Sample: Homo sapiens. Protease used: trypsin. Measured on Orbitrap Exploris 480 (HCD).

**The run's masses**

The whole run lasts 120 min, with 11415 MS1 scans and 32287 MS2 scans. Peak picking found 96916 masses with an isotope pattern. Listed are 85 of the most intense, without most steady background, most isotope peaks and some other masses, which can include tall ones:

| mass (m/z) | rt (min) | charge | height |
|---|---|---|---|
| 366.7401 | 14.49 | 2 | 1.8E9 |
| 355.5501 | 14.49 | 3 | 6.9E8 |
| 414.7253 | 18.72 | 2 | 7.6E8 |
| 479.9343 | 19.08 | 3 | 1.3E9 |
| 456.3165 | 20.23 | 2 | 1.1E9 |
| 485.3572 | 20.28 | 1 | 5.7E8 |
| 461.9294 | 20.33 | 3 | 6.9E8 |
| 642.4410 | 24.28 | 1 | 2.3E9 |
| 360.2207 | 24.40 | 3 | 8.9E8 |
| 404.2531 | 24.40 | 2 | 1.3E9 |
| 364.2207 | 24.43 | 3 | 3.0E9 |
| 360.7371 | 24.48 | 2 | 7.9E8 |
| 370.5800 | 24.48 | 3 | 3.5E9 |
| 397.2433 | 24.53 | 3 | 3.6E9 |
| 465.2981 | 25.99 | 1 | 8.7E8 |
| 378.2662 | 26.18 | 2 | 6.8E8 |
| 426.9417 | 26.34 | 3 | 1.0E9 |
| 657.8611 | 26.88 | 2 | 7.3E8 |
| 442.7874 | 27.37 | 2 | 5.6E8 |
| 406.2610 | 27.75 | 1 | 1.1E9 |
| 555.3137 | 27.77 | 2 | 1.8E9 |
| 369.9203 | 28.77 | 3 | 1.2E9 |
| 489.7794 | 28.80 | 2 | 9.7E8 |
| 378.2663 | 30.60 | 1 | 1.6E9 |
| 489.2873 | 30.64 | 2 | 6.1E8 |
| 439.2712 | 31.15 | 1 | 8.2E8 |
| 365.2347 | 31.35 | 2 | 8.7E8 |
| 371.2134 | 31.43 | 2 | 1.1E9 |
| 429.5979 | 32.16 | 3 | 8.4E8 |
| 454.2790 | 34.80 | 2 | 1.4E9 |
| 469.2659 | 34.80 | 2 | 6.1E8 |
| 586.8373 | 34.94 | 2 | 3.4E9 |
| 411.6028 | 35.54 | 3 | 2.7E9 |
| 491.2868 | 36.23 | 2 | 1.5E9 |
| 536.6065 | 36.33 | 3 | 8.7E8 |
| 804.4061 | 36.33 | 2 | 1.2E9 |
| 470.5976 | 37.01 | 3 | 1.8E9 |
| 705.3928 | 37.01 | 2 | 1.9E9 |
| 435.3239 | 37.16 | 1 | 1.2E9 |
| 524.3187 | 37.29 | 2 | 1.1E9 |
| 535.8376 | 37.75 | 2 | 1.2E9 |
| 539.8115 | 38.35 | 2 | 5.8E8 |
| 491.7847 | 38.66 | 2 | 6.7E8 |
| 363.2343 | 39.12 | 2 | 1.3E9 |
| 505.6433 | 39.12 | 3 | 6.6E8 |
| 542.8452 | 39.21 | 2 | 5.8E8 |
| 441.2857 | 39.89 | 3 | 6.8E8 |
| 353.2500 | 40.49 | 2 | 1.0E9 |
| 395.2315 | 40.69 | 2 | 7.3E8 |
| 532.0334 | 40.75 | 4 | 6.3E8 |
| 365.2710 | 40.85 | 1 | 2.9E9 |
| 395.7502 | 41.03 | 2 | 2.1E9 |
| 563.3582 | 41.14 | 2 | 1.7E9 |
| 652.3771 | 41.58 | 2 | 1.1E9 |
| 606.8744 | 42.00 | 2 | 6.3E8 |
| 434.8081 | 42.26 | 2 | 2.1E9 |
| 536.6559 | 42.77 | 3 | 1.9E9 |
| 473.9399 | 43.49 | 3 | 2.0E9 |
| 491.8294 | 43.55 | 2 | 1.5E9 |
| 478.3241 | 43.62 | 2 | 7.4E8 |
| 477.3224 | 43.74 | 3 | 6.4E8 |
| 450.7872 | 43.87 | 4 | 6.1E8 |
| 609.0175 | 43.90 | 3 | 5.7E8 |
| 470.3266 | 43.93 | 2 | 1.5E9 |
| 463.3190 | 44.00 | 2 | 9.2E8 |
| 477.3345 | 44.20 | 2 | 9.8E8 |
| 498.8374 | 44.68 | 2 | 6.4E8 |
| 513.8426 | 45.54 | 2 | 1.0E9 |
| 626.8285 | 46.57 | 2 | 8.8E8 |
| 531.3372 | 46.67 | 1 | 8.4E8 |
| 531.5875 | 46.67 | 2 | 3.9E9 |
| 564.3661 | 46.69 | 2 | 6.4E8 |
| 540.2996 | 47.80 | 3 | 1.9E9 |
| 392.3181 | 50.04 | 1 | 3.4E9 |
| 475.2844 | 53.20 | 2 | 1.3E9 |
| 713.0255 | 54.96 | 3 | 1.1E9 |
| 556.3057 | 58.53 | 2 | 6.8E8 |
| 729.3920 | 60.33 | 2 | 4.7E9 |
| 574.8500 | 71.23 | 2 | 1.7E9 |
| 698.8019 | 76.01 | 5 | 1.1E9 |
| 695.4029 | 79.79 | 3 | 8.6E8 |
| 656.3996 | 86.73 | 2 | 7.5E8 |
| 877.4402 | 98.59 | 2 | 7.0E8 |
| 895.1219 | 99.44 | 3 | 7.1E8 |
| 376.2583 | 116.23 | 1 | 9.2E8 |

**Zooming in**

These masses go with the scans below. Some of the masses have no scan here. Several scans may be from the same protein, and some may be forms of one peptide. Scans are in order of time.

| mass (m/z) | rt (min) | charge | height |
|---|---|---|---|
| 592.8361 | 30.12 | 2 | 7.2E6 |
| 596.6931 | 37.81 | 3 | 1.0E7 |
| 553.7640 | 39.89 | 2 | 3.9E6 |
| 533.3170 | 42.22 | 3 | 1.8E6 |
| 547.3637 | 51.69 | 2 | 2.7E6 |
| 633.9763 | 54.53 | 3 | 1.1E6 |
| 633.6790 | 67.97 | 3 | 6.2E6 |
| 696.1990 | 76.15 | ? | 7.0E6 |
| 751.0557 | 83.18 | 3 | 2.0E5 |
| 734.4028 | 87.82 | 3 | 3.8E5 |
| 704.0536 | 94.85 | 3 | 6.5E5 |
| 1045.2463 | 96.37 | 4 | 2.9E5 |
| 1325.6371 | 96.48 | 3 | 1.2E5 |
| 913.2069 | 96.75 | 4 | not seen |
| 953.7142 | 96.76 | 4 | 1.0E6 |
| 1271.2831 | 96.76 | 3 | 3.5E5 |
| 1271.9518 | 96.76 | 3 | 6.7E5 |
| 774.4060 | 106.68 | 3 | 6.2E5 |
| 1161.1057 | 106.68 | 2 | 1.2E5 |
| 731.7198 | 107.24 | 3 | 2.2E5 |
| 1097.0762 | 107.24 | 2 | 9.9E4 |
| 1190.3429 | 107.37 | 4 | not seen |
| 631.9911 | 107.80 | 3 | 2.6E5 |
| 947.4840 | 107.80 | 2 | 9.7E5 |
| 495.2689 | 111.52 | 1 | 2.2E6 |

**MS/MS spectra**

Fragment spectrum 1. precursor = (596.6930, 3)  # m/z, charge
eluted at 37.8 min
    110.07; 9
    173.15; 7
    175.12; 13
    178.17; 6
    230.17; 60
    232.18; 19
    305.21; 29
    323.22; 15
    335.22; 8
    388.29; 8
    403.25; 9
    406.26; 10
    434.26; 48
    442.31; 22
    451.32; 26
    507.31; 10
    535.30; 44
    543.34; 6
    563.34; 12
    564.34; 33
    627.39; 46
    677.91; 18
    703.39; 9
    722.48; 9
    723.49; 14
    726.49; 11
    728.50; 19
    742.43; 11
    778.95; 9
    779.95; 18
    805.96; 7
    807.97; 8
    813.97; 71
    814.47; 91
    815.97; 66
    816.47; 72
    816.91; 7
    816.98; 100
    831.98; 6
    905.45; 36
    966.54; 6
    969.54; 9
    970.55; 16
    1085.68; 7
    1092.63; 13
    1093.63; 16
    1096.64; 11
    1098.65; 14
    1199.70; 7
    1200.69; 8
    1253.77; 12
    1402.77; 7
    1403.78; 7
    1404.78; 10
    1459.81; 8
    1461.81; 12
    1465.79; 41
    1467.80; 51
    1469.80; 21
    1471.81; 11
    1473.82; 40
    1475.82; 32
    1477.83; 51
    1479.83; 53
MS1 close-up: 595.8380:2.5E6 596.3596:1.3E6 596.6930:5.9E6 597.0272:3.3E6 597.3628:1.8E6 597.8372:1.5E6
Putative peptide: [TMTpro]-ETPASDK[TMTpro]K[TMTpro] (98%)
Source protein: von Willebrand factor A domain-containing protein 5A (VWA5A, O00534)
Explained peaks: y1 +K[TMTpro] (451.32), y2(2+) +K[TMTpro] (442.31), y4 +SD (1085.68), y4(2+) (543.34), y6 +PA (1253.77), y6(2+) (627.39), y7(2+) +T (677.91), b1 +[TMTpro]-E (434.26), b2 +T (535.30), b4 +PA (703.39), b6 +SD (905.45), a1 (406.26), a2 (507.31), intact tag (305.21)

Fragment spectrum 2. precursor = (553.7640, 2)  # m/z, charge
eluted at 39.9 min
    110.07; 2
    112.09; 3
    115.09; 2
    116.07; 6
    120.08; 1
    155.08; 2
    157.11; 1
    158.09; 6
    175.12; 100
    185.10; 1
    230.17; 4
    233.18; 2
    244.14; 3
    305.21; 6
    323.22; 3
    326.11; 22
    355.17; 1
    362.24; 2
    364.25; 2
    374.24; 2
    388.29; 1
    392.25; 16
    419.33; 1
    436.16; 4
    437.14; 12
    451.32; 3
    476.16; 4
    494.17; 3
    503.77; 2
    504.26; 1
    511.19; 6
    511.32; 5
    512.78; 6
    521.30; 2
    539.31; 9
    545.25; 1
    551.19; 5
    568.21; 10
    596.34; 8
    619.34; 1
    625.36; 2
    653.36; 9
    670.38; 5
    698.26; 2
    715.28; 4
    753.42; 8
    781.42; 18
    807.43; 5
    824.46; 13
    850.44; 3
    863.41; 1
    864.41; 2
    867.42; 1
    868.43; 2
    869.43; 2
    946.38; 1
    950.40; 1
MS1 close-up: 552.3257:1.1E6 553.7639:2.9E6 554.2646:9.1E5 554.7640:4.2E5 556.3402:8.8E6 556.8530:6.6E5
Putative peptide: [TMTpro]-SFGGQC[Trioxidation]R (90%)
Source protein: Complement component C7 (C7, P10643)
Explained peaks: y1 +R (175.12), y2 +C[Trioxidation] (326.11), y4 +GQ (511.19), y5 +G (568.21), y6 +F (715.28), b1 +[TMTpro]-S (392.25), b2 +F (539.31), b3 +G (596.34), b4 +G (653.36), b5 +Q (781.42), y1-H2O (157.11), y1-NH3 (158.09), y3-H2O (436.16), y3-NH3 (437.14), y4-NH3 (494.17), y5-NH3 (551.19), y6-NH3 (698.26), b2-H2O (521.30), a1 (364.25), a2 (511.32), a4 (625.36), a5 (753.42), precursor-NH3(2+) (545.25), immonium R-NH3 (112.09), immonium F (120.08), intact tag (305.21)

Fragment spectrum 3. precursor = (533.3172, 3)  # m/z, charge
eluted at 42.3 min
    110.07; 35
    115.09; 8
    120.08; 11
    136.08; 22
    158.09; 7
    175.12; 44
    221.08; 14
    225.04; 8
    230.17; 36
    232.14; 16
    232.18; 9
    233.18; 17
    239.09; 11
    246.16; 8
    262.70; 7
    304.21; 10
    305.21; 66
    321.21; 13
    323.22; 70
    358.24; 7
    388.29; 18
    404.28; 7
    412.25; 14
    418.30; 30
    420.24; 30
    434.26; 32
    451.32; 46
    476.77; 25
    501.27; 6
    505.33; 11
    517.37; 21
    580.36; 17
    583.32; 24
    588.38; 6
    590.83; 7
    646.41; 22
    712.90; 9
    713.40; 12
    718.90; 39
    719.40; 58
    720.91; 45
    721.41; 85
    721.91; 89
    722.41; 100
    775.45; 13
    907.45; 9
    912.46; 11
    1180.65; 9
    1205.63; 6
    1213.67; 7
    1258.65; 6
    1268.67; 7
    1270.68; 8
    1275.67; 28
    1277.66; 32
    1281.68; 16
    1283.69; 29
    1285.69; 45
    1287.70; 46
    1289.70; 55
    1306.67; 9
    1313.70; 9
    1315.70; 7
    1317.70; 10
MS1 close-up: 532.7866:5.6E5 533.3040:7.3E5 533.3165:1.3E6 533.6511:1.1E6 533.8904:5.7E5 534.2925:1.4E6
Putative peptide: [TMTpro]-LVEESREK[TMTpro] (90%)
Source protein: Ras suppressor protein 1 (RSU1, Q15404)
Explained peaks: y1 +K[TMTpro] (451.32), y2 +E (580.36), y4(2+) +SR (412.25), y5(2+) +E (476.77), y7 +VE (1180.65), y7(2+) (590.83), b1 +[TMTpro]-L (418.30), b2 +V (517.37), b3 +E (646.41), b4 +E (775.45), intact tag (305.21)

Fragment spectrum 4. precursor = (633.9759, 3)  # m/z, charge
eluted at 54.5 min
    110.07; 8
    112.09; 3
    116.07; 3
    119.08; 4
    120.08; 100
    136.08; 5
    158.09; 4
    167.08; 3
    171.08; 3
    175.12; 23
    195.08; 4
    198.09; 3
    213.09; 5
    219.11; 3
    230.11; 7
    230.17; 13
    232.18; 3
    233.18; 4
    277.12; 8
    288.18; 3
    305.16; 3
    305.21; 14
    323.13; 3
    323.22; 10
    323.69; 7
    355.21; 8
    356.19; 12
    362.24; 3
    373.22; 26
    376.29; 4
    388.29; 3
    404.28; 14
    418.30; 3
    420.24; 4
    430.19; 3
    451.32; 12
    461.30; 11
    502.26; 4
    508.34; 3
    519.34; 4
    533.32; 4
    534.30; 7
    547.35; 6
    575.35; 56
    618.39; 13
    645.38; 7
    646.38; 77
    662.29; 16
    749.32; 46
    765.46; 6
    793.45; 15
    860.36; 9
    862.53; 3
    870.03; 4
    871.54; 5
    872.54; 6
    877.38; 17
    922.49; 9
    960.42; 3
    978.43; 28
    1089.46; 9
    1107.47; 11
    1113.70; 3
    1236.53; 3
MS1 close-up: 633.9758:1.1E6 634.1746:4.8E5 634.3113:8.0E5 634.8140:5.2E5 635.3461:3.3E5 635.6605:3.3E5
Putative peptide: [TMTpro]-VGNAFETQSC[Carbamidomethyl]EPTR (99%)
Source protein: Complement component C7 (C7, P10643)
Explained peaks: y1 +R (175.12), y3 +PT (373.22), y4 +E (502.26), y5 +C[Carbamidomethyl] (662.29), y6 +S (749.32), y7 +Q (877.38), y8 +T (978.43), y9 +E (1107.47), b1 +[TMTpro]-V (404.28), b2 +G (461.30), b3 +N (575.35), b4 +A (646.38), b5 +F (793.45), b6 +E (922.49), y1-NH3 (158.09), y3-H2O (355.21), y3-NH3 (356.19), y5-NH3(2+) (323.13), y7-NH3 (860.36), y7-H2O(2+) (430.19), y8-H2O (960.42), y9-H2O (1089.46), y10-H2O (1236.53), a1 (376.29), a3 (547.35), a4 (618.39), a5 (765.46), int. AF (219.11), int. TQ (230.11), int. FE (277.12), immonium R-NH3 (112.09), immonium F (120.08), intact tag (305.21)

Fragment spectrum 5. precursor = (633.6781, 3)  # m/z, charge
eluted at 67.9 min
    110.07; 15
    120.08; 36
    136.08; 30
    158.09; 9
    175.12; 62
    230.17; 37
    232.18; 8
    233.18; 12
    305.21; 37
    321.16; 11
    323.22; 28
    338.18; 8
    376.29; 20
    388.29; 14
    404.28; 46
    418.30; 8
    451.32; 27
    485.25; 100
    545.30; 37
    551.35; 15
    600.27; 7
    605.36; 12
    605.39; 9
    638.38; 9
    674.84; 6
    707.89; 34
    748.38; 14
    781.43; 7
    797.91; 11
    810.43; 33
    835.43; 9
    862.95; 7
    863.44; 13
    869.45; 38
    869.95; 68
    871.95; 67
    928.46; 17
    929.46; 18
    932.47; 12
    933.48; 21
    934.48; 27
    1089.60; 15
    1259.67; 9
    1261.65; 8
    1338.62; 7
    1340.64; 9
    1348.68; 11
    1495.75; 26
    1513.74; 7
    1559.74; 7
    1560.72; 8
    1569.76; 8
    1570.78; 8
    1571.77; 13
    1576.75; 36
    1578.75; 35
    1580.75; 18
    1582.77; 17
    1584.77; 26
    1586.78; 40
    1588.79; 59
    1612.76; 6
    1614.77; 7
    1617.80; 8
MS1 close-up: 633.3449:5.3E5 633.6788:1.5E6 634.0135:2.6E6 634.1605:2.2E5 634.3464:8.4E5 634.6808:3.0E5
Putative peptide: [TMTpro]-VFSGDGK[TMTpro]DFYR (99%)
Source protein: Complement component C7 (C7, P10643)
Explained peaks: y1 +R (175.12), y2 +Y (338.18), y3 +F (485.25), y4 +D (600.27), y6 +GK[TMTpro] (1089.60), y6(2+) (545.30), y8 +GD (1261.65), y9 +S (1348.68), y9(2+) (674.84), y10 +F (1495.75), y10(2+) (748.38), b1 +[TMTpro]-V (404.28), b2 +F (551.35), b3 +S (638.38), b5 +GD (810.43), b8(2+) +GK[TMTpro]D (707.89), b9(2+) +F (781.43), y1-NH3 (158.09), y2-NH3 (321.16), a1 (376.29), int. DGK[TMTpro] (605.36), immonium F (120.08), immonium Y (136.08), intact tag (305.21)

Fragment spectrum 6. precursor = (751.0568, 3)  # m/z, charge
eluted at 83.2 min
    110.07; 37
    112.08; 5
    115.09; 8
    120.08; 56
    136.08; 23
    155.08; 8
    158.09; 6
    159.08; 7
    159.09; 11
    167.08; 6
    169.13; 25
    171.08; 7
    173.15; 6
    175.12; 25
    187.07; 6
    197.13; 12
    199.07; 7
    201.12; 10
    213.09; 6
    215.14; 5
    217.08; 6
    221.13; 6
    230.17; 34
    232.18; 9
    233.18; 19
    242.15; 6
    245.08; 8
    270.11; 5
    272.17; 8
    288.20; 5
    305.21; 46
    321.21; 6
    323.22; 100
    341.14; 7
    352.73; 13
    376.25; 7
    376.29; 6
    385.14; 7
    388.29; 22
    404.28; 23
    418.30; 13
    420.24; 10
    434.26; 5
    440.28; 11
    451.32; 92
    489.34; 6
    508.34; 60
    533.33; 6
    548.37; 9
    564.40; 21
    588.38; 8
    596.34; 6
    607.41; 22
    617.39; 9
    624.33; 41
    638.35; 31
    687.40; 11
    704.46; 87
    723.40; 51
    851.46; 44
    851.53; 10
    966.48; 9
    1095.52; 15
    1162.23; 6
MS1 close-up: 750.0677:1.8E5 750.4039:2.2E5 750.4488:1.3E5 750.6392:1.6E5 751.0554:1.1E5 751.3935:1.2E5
Putative peptide: [TMTpro]-DGFVQDEGTM[Oxidation]FPVGK[TMTpro] (99%)
Source protein: Complement component C7 (C7, P10643)
Explained peaks: y1 +K[TMTpro] (451.32), y2 +G (508.34), y3 +V (607.41), y4 +P (704.46), y4(2+) (352.73), y5 +F (851.53), b1 +[TMTpro]-D (420.24), b3 +GF (624.33), b4 +V (723.40), b5 +Q (851.46), b6 +D (966.48), b7 +E (1095.52), a3 (596.34), int. GT (159.08), int. PV-CO (169.13), int. EG (187.07), int. PV (197.13), int. DE-CO (217.08), int. DE (245.08), immonium F (120.08), intact tag (305.21)

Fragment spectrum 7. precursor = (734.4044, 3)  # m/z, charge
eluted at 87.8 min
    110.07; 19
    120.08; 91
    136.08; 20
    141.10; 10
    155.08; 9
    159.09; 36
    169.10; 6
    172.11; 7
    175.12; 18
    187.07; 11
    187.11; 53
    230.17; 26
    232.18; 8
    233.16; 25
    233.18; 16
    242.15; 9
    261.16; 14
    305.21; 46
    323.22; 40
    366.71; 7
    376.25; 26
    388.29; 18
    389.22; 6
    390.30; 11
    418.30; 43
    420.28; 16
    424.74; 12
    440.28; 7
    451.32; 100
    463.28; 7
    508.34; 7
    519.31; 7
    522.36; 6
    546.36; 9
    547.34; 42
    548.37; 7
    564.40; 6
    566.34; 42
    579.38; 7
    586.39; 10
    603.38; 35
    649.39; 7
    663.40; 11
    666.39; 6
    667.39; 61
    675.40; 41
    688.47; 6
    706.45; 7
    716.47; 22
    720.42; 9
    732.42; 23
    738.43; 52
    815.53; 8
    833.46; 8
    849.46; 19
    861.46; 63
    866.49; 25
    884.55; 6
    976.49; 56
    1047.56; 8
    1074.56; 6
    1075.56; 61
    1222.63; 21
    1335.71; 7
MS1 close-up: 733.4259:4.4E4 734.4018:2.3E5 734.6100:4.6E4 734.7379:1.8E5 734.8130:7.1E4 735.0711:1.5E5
Putative peptide: [TMTpro]-LEQGEN[Deamidated]VFLQATDK[TMTpro] (99%)
Source protein: Complement C1q subcomponent subunit B (C1QB, P02746)
Explained peaks: y1 +K[TMTpro] (451.32), y2 +D (566.34), y3 +T (667.39), y4 +A (738.43), y5 +Q (866.49), b1 +[TMTpro]-L (418.30), b2 +E (547.34), b3 +Q (675.40), b4 +G (732.42), b5 +E (861.46), b6 +N[Deamidated] (976.49), b7 +V (1075.56), b8 +F (1222.63), b9 +L (1335.71), y3-H2O (649.39), y4-H2O (720.42), y5-NH3 (849.46), y5-H2O(2+) (424.74), a1 (390.30), a5 (833.46), a7 (1047.56), int. GE (187.07), int. FL-CO (233.16), int. LQ (242.15), int. FL (261.16), int. FLQ (389.22), immonium F (120.08), intact tag (305.21)

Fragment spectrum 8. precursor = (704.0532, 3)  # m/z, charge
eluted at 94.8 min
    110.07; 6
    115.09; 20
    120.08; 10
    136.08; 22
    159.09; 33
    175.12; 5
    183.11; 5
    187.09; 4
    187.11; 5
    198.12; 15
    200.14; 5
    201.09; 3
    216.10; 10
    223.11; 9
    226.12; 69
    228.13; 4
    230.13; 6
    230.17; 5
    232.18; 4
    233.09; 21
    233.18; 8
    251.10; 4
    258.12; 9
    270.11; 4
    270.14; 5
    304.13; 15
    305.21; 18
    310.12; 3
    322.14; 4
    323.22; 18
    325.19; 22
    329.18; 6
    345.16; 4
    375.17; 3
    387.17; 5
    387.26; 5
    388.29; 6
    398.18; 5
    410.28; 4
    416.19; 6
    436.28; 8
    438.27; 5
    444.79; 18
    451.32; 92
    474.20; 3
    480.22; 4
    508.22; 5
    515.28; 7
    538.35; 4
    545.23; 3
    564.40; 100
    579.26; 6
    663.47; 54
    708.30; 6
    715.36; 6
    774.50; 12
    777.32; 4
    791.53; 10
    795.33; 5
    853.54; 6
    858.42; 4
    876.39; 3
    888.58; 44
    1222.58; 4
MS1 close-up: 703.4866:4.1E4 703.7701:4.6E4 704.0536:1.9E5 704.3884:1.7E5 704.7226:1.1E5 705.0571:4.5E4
Putative peptide: YSAWAESVTNLPQVIK[TMTpro] (99%)
Source protein: Complement component C7 (C7, P10643)
Explained peaks: y1 +K[TMTpro] (451.32), y2 +I (564.40), y3 +V (663.47), y4 +Q (791.53), y5 +P (888.58), y5(2+) (444.79), b2 +YS (251.10), b3 +A (322.14), b4 +W (508.22), b5 +A (579.26), b6 +E (708.30), b7 +S (795.33), b11 (1222.58), y4-NH3 (774.50), y5-NH3(2+) (436.28), b2-H2O (233.09), b3-H2O (304.13), b7-H2O (777.32), b8-H2O (876.39), a2 (223.11), a4 (480.22), int. SV (187.11), int. PQ-CO (198.12), int. NL-CO (200.14), int. AE (201.09), int. TN (216.10), int. PQ (226.12), int. NL (228.13), int. AW-CO (230.13), int. AW (258.12), int. NLP (325.19), int. TNL (329.18), int. SAW (345.16), int. WAE (387.17), int. SAWA (416.19), int. LPQV (438.27), int. WAES (474.20), immonium Y (136.08), immonium W (159.09), intact tag (305.21)

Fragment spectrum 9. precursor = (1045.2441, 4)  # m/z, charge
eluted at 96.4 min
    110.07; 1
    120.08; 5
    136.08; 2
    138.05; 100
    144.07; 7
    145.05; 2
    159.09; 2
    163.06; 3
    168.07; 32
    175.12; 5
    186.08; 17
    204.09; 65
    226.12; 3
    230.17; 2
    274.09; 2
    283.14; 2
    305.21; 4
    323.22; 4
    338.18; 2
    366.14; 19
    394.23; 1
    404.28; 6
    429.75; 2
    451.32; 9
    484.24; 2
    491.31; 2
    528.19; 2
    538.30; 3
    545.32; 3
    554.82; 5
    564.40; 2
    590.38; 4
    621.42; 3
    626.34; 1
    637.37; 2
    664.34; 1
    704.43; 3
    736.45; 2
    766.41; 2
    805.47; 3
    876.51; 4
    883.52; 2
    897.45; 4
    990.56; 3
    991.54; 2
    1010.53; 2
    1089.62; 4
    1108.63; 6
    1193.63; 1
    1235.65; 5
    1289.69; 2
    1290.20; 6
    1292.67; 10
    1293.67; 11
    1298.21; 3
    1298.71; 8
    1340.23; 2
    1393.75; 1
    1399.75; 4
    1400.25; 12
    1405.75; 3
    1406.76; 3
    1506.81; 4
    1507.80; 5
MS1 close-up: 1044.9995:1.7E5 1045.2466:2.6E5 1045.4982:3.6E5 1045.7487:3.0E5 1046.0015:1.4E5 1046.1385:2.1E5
Putative peptide: [TMTpro]-VSVNTAN[Glycan:HexNAc3Hex6]VTLGPQLMEVTVYR at M+1 (90%)
Source protein: Transmembrane glycoprotein NMB (GPNMB, Q14956)
Explained peaks: y1 +R (175.12), y2 +Y (338.18), y4 +TV (538.30), y5 +V (637.37), y6 +E (766.41), y7 +M (897.45), y8 +L (1010.53), y10 +PQ (1235.65), y11 +G (1292.67), y12 +L (1405.75), y13 +T (1506.81), b1 +[TMTpro]-V (404.28), b2 +S (491.31), b3 +V (590.38), b4 +N (704.43), b5 +T (805.47), b6 +A (876.51), b7 +N (990.56), b8 +V (1089.62), ox HexNAc fragment (138.05), ox HexNAc fragment (144.07), ox HexNAc-2H2O (168.07), ox HexNAc-H2O (186.08), ox HexNAc (204.09), ox HexHexNAc (366.14), ox Hex2HexNAc (528.19), Y0(2+) (1298.21), Y1(2+) (1399.75), int. PQ (226.12), int. GPQ (283.14), immonium Y (136.08), intact tag (305.21), y11 isotope (1293.67), Y0(2+) isotope (1298.71), Y1(2+) isotope (1400.25), y12 isotope (1406.76), y13 isotope (1507.80)

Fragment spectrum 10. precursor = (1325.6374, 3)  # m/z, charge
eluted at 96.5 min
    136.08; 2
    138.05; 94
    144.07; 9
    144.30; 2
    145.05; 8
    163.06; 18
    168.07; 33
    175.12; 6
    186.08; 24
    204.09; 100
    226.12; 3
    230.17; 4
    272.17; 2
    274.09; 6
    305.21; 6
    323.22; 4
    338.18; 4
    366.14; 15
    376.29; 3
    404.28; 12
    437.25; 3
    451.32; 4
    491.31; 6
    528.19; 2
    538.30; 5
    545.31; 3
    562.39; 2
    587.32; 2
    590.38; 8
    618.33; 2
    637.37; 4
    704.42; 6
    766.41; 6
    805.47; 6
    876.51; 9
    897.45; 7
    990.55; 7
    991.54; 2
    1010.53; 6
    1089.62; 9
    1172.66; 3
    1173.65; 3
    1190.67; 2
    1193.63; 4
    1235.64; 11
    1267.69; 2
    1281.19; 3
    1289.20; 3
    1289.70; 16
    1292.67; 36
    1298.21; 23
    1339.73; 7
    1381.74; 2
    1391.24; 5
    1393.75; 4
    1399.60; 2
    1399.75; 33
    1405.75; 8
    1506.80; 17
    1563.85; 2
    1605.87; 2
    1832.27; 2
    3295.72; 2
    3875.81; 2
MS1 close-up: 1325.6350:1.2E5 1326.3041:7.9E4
Putative peptide: [TMTpro]-VSVNTANVTLGPQLMEVTVYR with an N-glycan of about 1378 Da, composition not settled, taking the precursor as the M+1 isotope peak (90%)
Source protein: Transmembrane glycoprotein NMB (GPNMB, Q14956)
Explained peaks: y1 +R (175.12), y2 +Y (338.18), y3 +V (437.25), y4 +T (538.30), y5 +V (637.37), y6 +E (766.41), y7 +M (897.45), y8 +L (1010.53), y10 +PQ (1235.64), y10(2+) (618.33), y11 +G (1292.67), y12 +L (1405.75), y13 +T (1506.80), y14 +V (1605.87), b1 +[TMTpro]-V (404.28), b2 +S (491.31), b3 +V (590.38), b4 +N (704.42), b5 +T (805.47), b6 +A (876.51), b7 +N (990.55), b8 +V (1089.62), b9 +T (1190.67), b9-H2O (1172.66), b9-NH3 (1173.65), a1 (376.29), a3 (562.39), ox HexNAc fragment (138.05), ox HexNAc fragment (144.07), ox HexNAc-2H2O (168.07), ox HexNAc-H2O (186.08), ox HexNAc (204.09), ox HexHexNAc (366.14), ox Hex2HexNAc (528.19), Y0(2+) (1298.21), Y1(2+) (1399.75), int. PQ (226.12), immonium Y (136.08), intact tag (305.21)

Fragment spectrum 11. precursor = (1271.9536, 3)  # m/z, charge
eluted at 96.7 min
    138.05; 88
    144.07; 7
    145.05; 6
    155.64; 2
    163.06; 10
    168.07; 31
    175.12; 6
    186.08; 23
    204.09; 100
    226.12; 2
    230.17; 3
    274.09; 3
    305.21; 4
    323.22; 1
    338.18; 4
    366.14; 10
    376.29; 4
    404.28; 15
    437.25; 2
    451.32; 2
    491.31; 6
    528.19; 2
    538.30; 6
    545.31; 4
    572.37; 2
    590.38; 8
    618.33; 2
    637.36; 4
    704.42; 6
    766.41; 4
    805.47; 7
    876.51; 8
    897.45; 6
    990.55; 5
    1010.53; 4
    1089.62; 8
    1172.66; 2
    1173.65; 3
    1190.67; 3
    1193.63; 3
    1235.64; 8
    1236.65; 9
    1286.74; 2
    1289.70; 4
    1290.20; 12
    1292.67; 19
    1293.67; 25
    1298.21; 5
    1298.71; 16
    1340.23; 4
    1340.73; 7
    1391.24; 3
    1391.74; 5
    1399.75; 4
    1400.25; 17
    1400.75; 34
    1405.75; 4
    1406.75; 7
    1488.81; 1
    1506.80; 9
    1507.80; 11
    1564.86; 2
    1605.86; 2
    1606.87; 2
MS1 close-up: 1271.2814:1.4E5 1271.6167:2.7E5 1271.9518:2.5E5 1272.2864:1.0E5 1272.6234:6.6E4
Putative peptide: [TMTpro]-VSVNTAN[Glycan:HexNAc2Hex5]VTLGPQLMEVTVYR at M+2 (90%)
Source protein: Transmembrane glycoprotein NMB (GPNMB, Q14956)
Explained peaks: y1 +R (175.12), y2 +Y (338.18), y3 +V (437.25), y4 +T (538.30), y5 +V (637.36), y6 +E (766.41), y7 +M (897.45), y8 +L (1010.53), y10 +PQ (1235.64), y10(2+) (618.33), y11 +G (1292.67), y12 +L (1405.75), y13 +T (1506.80), y14 +V (1605.86), b1 +[TMTpro]-V (404.28), b2 +S (491.31), b3 +V (590.38), b4 +N (704.42), b5 +T (805.47), b6 +A (876.51), b7 +N (990.55), b8 +V (1089.62), b9 +T (1190.67), b3-H2O (572.37), b9-H2O (1172.66), a1 (376.29), ox HexNAc fragment (138.05), ox HexNAc fragment (144.07), ox HexNAc-2H2O (168.07), ox HexNAc-H2O (186.08), ox HexNAc (204.09), ox HexHexNAc (366.14), ox Hex2HexNAc (528.19), Y0(2+) (1298.21), Y1(2+) (1399.75), int. PQ (226.12), intact tag (305.21), y10 isotope (1236.65), y11 isotope (1293.67), Y0(2+) isotope (1298.71), Y1(2+) isotope (1400.25), Y1(2+) 2nd isotope (1400.75), y12 isotope (1406.75), y13 isotope (1507.80), y14 isotope (1606.87)

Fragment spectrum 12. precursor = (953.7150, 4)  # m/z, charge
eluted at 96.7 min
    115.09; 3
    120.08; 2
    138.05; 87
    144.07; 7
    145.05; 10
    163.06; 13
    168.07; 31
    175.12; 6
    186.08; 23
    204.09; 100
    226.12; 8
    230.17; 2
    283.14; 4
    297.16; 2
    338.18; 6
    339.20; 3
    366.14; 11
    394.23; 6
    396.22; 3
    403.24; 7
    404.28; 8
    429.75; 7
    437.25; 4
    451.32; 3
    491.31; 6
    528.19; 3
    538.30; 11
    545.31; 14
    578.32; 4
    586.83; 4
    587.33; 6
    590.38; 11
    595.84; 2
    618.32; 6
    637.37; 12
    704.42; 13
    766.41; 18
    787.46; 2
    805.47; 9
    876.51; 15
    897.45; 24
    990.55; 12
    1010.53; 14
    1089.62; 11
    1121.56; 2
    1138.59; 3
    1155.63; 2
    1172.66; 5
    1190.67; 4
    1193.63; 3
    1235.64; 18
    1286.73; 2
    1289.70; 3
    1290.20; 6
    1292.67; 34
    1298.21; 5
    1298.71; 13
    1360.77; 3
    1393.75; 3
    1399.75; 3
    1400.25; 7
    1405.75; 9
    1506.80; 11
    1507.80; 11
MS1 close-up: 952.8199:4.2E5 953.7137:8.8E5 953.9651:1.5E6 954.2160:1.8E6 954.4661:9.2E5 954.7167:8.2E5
Putative peptide: [TMTpro]-VSVNTAN[Glycan:HexNAc2Hex5]VTLGPQLMEVTVYR (90%)
Source protein: Transmembrane glycoprotein NMB (GPNMB, Q14956)
Explained peaks: y1 +R (175.12), y2 +Y (338.18), y3 +V (437.25), y4 +T (538.30), y5 +V (637.37), y6 +E (766.41), y7 +M (897.45), y8 +L (1010.53), y9 +Q (1138.59), y10 +P (1235.64), y10(2+) (618.32), y11 +G (1292.67), y12 +L (1405.75), y13 +T (1506.80), b1 +[TMTpro]-V (404.28), b2 +S (491.31), b3 +V (590.38), b4 +N (704.42), b5 +T (805.47), b6 +A (876.51), b7 +N (990.55), b8 +V (1089.62), b9 +T (1190.67), b11 +LG (1360.77), y9-NH3 (1121.56), b5-H2O (787.46), b9-H2O (1172.66), b10-NH3 (1286.73), ox HexNAc fragment (138.05), ox HexNAc fragment (144.07), ox HexNAc-2H2O (168.07), ox HexNAc-H2O (186.08), ox HexNAc (204.09), ox HexHexNAc (366.14), ox Hex2HexNAc (528.19), Y0(2+) (1298.21), Y1(2+) (1399.75), int. PQ (226.12), int. GPQ (283.14), int. PQL (339.20), int. LGPQ (396.22), Y0(2+) isotope (1298.71), Y1(2+) isotope (1400.25), y13 isotope (1507.80)

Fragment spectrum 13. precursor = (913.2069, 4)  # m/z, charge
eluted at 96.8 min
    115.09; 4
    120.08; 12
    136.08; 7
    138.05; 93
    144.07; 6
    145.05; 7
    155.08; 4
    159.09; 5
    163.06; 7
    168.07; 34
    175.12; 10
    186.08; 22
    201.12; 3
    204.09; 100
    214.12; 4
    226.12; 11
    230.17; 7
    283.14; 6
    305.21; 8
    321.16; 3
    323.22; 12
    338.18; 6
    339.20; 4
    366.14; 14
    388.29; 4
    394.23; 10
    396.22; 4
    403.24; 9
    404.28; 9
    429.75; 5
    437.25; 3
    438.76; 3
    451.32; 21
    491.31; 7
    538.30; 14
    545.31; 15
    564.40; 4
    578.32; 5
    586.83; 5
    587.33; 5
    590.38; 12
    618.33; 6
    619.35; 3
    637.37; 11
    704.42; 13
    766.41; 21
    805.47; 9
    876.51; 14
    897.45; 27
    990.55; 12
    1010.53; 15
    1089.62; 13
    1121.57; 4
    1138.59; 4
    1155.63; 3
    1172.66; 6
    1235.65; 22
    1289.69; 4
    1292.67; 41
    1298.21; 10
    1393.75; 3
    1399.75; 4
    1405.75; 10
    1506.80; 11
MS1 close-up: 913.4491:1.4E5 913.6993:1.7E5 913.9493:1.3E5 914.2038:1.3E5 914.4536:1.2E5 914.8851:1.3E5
Putative peptide: [TMTpro]-VSVNTAN[Glycan:HexNAc2Hex4]VTLGPQLMEVTVYR (90%)
Source protein: Transmembrane glycoprotein NMB (GPNMB, Q14956)
Explained peaks: y1 +R (175.12), y2 +Y (338.18), y3 +V (437.25), y4 +T (538.30), y5 +V (637.37), y6 +E (766.41), y7 +M (897.45), y8 +L (1010.53), y9 +Q (1138.59), y10 +P (1235.65), y10(2+) (618.33), y11 +G (1292.67), y12 +L (1405.75), y13 +T (1506.80), b1 +[TMTpro]-V (404.28), b2 +S (491.31), b3 +V (590.38), b4 +N (704.42), b5 +T (805.47), b6 +A (876.51), b7 +N (990.55), b8 +V (1089.62), y2-NH3 (321.16), y5-H2O (619.35), y9-NH3 (1121.57), b9-H2O (1172.66), ox HexNAc fragment (138.05), ox HexNAc fragment (144.07), ox HexNAc-2H2O (168.07), ox HexNAc-H2O (186.08), ox HexNAc (204.09), ox HexHexNAc (366.14), Y0(2+) (1298.21), Y1(2+) (1399.75), int. GP (155.08), int. VT (201.12), int. VN (214.12), int. PQ (226.12), int. GPQ (283.14), int. PQL (339.20), int. LGPQ (396.22), immonium Y (136.08), intact tag (305.21)

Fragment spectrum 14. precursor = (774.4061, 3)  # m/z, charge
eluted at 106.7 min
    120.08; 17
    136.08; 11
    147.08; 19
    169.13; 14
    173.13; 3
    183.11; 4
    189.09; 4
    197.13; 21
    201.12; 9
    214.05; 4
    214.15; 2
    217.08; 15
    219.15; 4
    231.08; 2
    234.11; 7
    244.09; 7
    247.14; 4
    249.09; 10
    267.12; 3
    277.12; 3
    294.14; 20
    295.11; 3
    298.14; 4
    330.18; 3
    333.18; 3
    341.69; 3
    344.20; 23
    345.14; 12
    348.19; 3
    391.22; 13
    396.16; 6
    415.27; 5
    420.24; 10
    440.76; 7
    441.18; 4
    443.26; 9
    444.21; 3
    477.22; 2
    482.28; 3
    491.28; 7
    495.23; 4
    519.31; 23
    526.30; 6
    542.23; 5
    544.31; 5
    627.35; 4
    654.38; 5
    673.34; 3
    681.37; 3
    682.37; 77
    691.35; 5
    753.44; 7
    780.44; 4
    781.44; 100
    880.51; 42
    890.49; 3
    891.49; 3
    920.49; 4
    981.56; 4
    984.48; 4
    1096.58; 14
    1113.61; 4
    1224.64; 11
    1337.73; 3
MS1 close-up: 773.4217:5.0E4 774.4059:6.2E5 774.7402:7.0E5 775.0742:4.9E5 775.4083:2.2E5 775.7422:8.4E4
Putative peptide: [TMTpro]-DVYVVTDQIPVFVTM[Oxidation]FQ (99%)
Source protein: Transmembrane glycoprotein NMB (GPNMB, Q14956)
Explained peaks: y1 +Q (147.08), y2 +F (294.14), y3 +M[Oxidation] (441.18), y4 +T (542.23), y8 (984.48), b1 +[TMTpro]-D (420.24), b2 +V (519.31), b3 +Y (682.37), b4 +V (781.44), b5 +V (880.51), b6 +T (981.56), b7 +D (1096.58), b8 +Q (1224.64), b9 +I (1337.73), y2-NH3 (277.12), y8-CH4SO (920.49), a3 (654.38), a4 (753.44), int. PV-CO (169.13), int. VT-CO (173.13), int. VT-H2O (183.11), int. TD-CO (189.09), int. PV (197.13), int. VT (201.12), int. TD (217.08), int. VF-CO (219.15), int. TM[Oxidation]-H2O (231.08), int. DQ (244.09), int. VF (247.14), int. TM[Oxidation] (249.09), int. M[Oxidation]F-CO (267.12), int. M[Oxidation]F (295.11), int. FVT-H2O (330.18), int. PVF (344.20), int. TDQ (345.14), int. FVT (348.19), int. TM[Oxidation]F (396.16), int. PVFV (443.26), int. VTDQ (444.21), int. FVTM[Oxidation] (495.23), int. PVFVT (544.31), int. PVFVTM[Oxidation] (691.35), immonium F (120.08), immonium Y (136.08)

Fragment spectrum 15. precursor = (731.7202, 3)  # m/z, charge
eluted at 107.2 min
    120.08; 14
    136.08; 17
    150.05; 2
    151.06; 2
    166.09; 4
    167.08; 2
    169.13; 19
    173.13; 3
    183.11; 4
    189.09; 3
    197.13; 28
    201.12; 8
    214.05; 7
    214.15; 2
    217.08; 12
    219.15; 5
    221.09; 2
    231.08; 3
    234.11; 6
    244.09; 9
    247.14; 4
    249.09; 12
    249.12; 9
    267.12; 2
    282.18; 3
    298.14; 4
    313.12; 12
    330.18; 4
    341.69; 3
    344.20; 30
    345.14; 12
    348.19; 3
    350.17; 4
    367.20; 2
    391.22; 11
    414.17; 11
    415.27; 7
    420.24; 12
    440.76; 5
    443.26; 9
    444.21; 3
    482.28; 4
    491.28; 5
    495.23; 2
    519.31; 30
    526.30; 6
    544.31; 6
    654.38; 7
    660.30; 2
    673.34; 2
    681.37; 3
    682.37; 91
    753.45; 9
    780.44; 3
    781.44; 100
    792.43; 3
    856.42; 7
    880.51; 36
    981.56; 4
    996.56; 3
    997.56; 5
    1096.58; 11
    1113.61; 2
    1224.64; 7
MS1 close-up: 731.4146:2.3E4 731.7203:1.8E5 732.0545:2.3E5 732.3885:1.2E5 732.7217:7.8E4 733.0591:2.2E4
Compared with scan 14, the neutral mass is about 128.06 Da lighter. The peaks in common include scan 14's b1, b2, b3, b4, b5, b6, b7 and b8. Moved by the same mass: scan 14's y2 to 166.09 (y1 here), y3 to 313.12 (y2 here), y4 to 414.17 (y3 here), y8 to 856.42 (y7 here).
Putative peptide: [TMTpro]-DVYVVTDQIPVFVTM[Oxidation]F (99%)
Source protein: Transmembrane glycoprotein NMB (GPNMB, Q14956)
Explained peaks: y1 +F (166.09), y2 +M[Oxidation] (313.12), y3 +T (414.17), y5 +FV (660.30), y7 +PV (856.42), b1 +[TMTpro]-D (420.24), b2 +V (519.31), b3 +Y (682.37), b4 +V (781.44), b5 +V (880.51), b6 +T (981.56), b7 +D (1096.58), b8 +Q (1224.64), y2-CH4SO (249.12), y3-CH4SO (350.17), y4-H2O (495.23), y7-CH4SO (792.43), a3 (654.38), a4 (753.45), int. PV-CO (169.13), int. VT-CO (173.13), int. VT-H2O (183.11), int. TD-CO (189.09), int. PV (197.13), int. VT (201.12), int. TD (217.08), int. VF-CO (219.15), int. TM[Oxidation]-H2O (231.08), int. DQ (244.09), int. VF (247.14), int. TM[Oxidation] (249.09), int. FVT-H2O (330.18), int. PVF (344.20), int. TDQ (345.14), int. FVT (348.19), int. PVFV (443.26), int. VTDQ (444.21), int. PVFVT (544.31), immonium F (120.08), immonium Y (136.08)

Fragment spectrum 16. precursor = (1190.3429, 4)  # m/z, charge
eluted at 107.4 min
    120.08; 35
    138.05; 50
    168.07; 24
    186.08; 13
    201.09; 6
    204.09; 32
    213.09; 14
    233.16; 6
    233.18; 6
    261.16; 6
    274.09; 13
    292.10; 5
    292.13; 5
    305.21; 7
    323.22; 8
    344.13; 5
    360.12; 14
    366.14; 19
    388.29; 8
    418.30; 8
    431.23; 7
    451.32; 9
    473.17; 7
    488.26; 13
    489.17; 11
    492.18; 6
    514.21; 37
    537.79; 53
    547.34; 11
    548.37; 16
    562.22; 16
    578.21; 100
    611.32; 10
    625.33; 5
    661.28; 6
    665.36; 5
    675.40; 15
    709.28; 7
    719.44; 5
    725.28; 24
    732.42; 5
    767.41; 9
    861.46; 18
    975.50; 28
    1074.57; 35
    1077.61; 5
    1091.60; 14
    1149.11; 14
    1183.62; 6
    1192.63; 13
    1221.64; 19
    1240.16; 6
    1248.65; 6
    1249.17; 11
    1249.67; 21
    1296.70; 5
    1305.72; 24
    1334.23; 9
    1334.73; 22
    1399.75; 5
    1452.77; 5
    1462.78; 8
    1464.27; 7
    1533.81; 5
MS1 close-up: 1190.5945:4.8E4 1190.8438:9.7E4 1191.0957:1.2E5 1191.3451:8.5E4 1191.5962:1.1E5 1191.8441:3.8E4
Against scan 7, the neutral mass is about 2557.15 Da heavier. The peaks in common include that scan's b1, b2, b3, b4 and b5.
Putative peptide: [TMTpro]-LEQGENVFLQATDK[TMTpro]N[Deamidated]SLLGMEGANSIFSGFLLFPDM[Oxidation]EA (80%); or [TMTpro]-LEQGENVFLQATDK[TMTpro]N[Deamidated]SLLGMEGANSIFSGFLLFP[Oxidation]DMEA (15%)
Localization is not certain.
Source protein: Complement C1q subcomponent subunit B (C1QB, P02746)
Explained peaks under the best match: y5 (578.21), y6 +F (725.28), b1 +[TMTpro]-L (418.30), b2 +E (547.34), b3 +Q (675.40), b4 +G (732.42), b5 +E (861.46), b6 +N (975.50), b7 +V (1074.57), b8 +F (1221.64), b9 +L (1334.73), b10 +Q (1462.78), b11 +A (1533.81), b14(2+) +TDK[TMTpro] (1091.60), b15(2+) +N[Deamidated] (1149.11), b16(2+) +S (1192.63), b17(2+) +L (1249.17), b18(2+) +L (1305.72), b19(2+) +G (1334.23), b20(2+) +M (1399.75), b21(2+) +E (1464.27), y2-H2O (201.09), y5-CH4SO (514.21), y6-CH4SO (661.28), b16-H2O(2+) (1183.62), b17-H2O(2+) (1240.16), b18-H2O(2+) (1296.70), int. PD (213.09), int. FL-CO (233.16), int. FL (261.16), int. FSG (292.13), int. PDM[Oxidation] (360.12), int. PDM[Oxidation]E (489.17), immonium F (120.08), intact tag (305.21), b17(2+) isotope (1249.67)

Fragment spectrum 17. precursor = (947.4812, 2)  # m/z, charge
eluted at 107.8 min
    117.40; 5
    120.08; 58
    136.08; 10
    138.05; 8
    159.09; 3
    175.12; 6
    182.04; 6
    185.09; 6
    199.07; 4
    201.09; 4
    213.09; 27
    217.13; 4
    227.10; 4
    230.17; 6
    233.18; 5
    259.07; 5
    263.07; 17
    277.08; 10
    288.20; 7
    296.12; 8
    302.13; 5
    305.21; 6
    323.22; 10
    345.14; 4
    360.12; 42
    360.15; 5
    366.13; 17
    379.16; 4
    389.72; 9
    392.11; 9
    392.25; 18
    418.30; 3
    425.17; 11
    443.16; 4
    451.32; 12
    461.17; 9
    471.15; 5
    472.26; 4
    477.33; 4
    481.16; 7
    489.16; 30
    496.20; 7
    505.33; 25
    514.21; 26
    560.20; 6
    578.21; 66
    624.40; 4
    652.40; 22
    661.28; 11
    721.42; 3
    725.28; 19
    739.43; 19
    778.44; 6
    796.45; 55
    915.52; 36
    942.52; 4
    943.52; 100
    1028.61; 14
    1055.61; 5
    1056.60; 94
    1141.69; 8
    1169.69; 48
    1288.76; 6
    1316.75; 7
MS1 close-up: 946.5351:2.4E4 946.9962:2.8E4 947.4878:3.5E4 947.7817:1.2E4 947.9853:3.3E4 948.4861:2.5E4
Putative peptide: [TMTpro]-SIFSGFLLFPDM[Oxidation]EA (99%)
Source protein: Complement C1q subcomponent subunit B (C1QB, P02746)
Explained peaks: y3 +M[Oxidation]EA (366.13), y4 +D (481.16), y5 +P (578.21), y6 +F (725.28), b1 +[TMTpro]-S (392.25), b2 +I (505.33), b3 +F (652.40), b4 +S (739.43), b5 +G (796.45), b6 +F (943.52), b7 +L (1056.60), b8 +L (1169.69), b9 +F (1316.75), y2-H2O (201.09), y3-CH4SO (302.13), y5-CH4SO (514.21), y5-H2O (560.20), y6-CH4SO (661.28), b4-H2O (721.42), b5-H2O (778.44), a2 (477.33), a3 (624.40), a6 (915.52), a7 (1028.61), a8 (1141.69), a9 (1288.76), int. PD-CO (185.09), int. PD (213.09), int. M[Oxidation]E-H2O (259.07), int. DM[Oxidation] (263.07), int. M[Oxidation]E (277.08), int. PDM[Oxidation] (360.12), int. FPD (360.15), int. DM[Oxidation]E (392.11), int. PDM[Oxidation]E (489.16), immonium F (120.08), intact tag (305.21)

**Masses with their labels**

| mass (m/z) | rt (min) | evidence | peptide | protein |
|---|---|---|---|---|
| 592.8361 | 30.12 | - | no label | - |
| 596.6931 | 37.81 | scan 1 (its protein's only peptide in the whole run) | [TMTpro]-ETPASDK[TMTpro]K[TMTpro] | VWA5A (rests on one peptide) |
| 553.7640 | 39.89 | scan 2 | [TMTpro]-SFGGQC[Trioxidation]R | C7 |
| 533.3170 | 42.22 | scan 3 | [TMTpro]-LVEESREK[TMTpro] | RSU1 |
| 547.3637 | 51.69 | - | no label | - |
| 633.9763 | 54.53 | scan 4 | [TMTpro]-VGNAFETQSC[Carbamidomethyl]EPTR | C7 |
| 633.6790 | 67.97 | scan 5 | [TMTpro]-VFSGDGK[TMTpro]DFYR | C7 |
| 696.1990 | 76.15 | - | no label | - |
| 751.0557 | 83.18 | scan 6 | [TMTpro]-DGFVQDEGTM[Oxidation]FPVGK[TMTpro] | C7 |
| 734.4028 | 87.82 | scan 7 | [TMTpro]-LEQGEN[Deamidated]VFLQATDK[TMTpro] | C1QB |
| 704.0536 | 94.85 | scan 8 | YSAWAESVTNLPQVIK[TMTpro] | C7 |
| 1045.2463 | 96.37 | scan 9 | [TMTpro]-VSVNTAN[Glycan:HexNAc3Hex6]VTLGPQLMEVTVYR at M+1 | GPNMB |
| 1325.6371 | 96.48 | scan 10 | [TMTpro]-VSVNTANVTLGPQLMEVTVYR plus an N-glycan near 1378 Da; its composition is open, taking the precursor as the M+1 isotope peak | GPNMB |
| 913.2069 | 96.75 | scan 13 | [TMTpro]-VSVNTAN[Glycan:HexNAc2Hex4]VTLGPQLMEVTVYR | GPNMB |
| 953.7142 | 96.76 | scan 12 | [TMTpro]-VSVNTAN[Glycan:HexNAc2Hex5]VTLGPQLMEVTVYR | GPNMB |
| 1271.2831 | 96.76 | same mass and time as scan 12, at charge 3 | [TMTpro]-VSVNTAN[Glycan:HexNAc2Hex5]VTLGPQLMEVTVYR | GPNMB |
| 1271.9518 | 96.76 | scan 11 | [TMTpro]-VSVNTAN[Glycan:HexNAc2Hex5]VTLGPQLMEVTVYR at M+2 | GPNMB |
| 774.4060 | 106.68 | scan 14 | [TMTpro]-DVYVVTDQIPVFVTM[Oxidation]FQ | GPNMB |
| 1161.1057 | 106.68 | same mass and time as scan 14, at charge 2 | [TMTpro]-DVYVVTDQIPVFVTM[Oxidation]FQ | GPNMB |
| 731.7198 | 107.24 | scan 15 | [TMTpro]-DVYVVTDQIPVFVTM[Oxidation]F | GPNMB |
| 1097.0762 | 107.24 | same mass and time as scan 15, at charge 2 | [TMTpro]-DVYVVTDQIPVFVTM[Oxidation]F | GPNMB |
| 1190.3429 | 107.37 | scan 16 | [TMTpro]-LEQGENVFLQATDK[TMTpro]N[Deamidated]SLLGMEGANSIFSGFLLFPDM[Oxidation]EA (site uncertain) | C1QB |
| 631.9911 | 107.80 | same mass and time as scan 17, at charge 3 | [TMTpro]-SIFSGFLLFPDM[Oxidation]EA | C1QB |
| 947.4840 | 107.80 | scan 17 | [TMTpro]-SIFSGFLLFPDM[Oxidation]EA | C1QB |
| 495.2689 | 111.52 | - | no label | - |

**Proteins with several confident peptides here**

- Scans 2, 4, 5, 6 and 8: 5 peptides of Complement component C7 (C7, P10643). These scans cover residues 64-77, 160-166, 168-178, 403-418 and 579-593 of its 843 residues.
- Scans 7, 16 and 17: 3 peptides of Complement C1q subcomponent subunit B (C1QB, P02746). These scans cover residues 216-253 of its 253 residues.
- Scans 9, 10, 11, 12, 13, 14 and 15: 3 peptides of Transmembrane glycoprotein NMB (GPNMB, Q14956). These scans cover residues 194-214 and 228-244 of its 572 residues.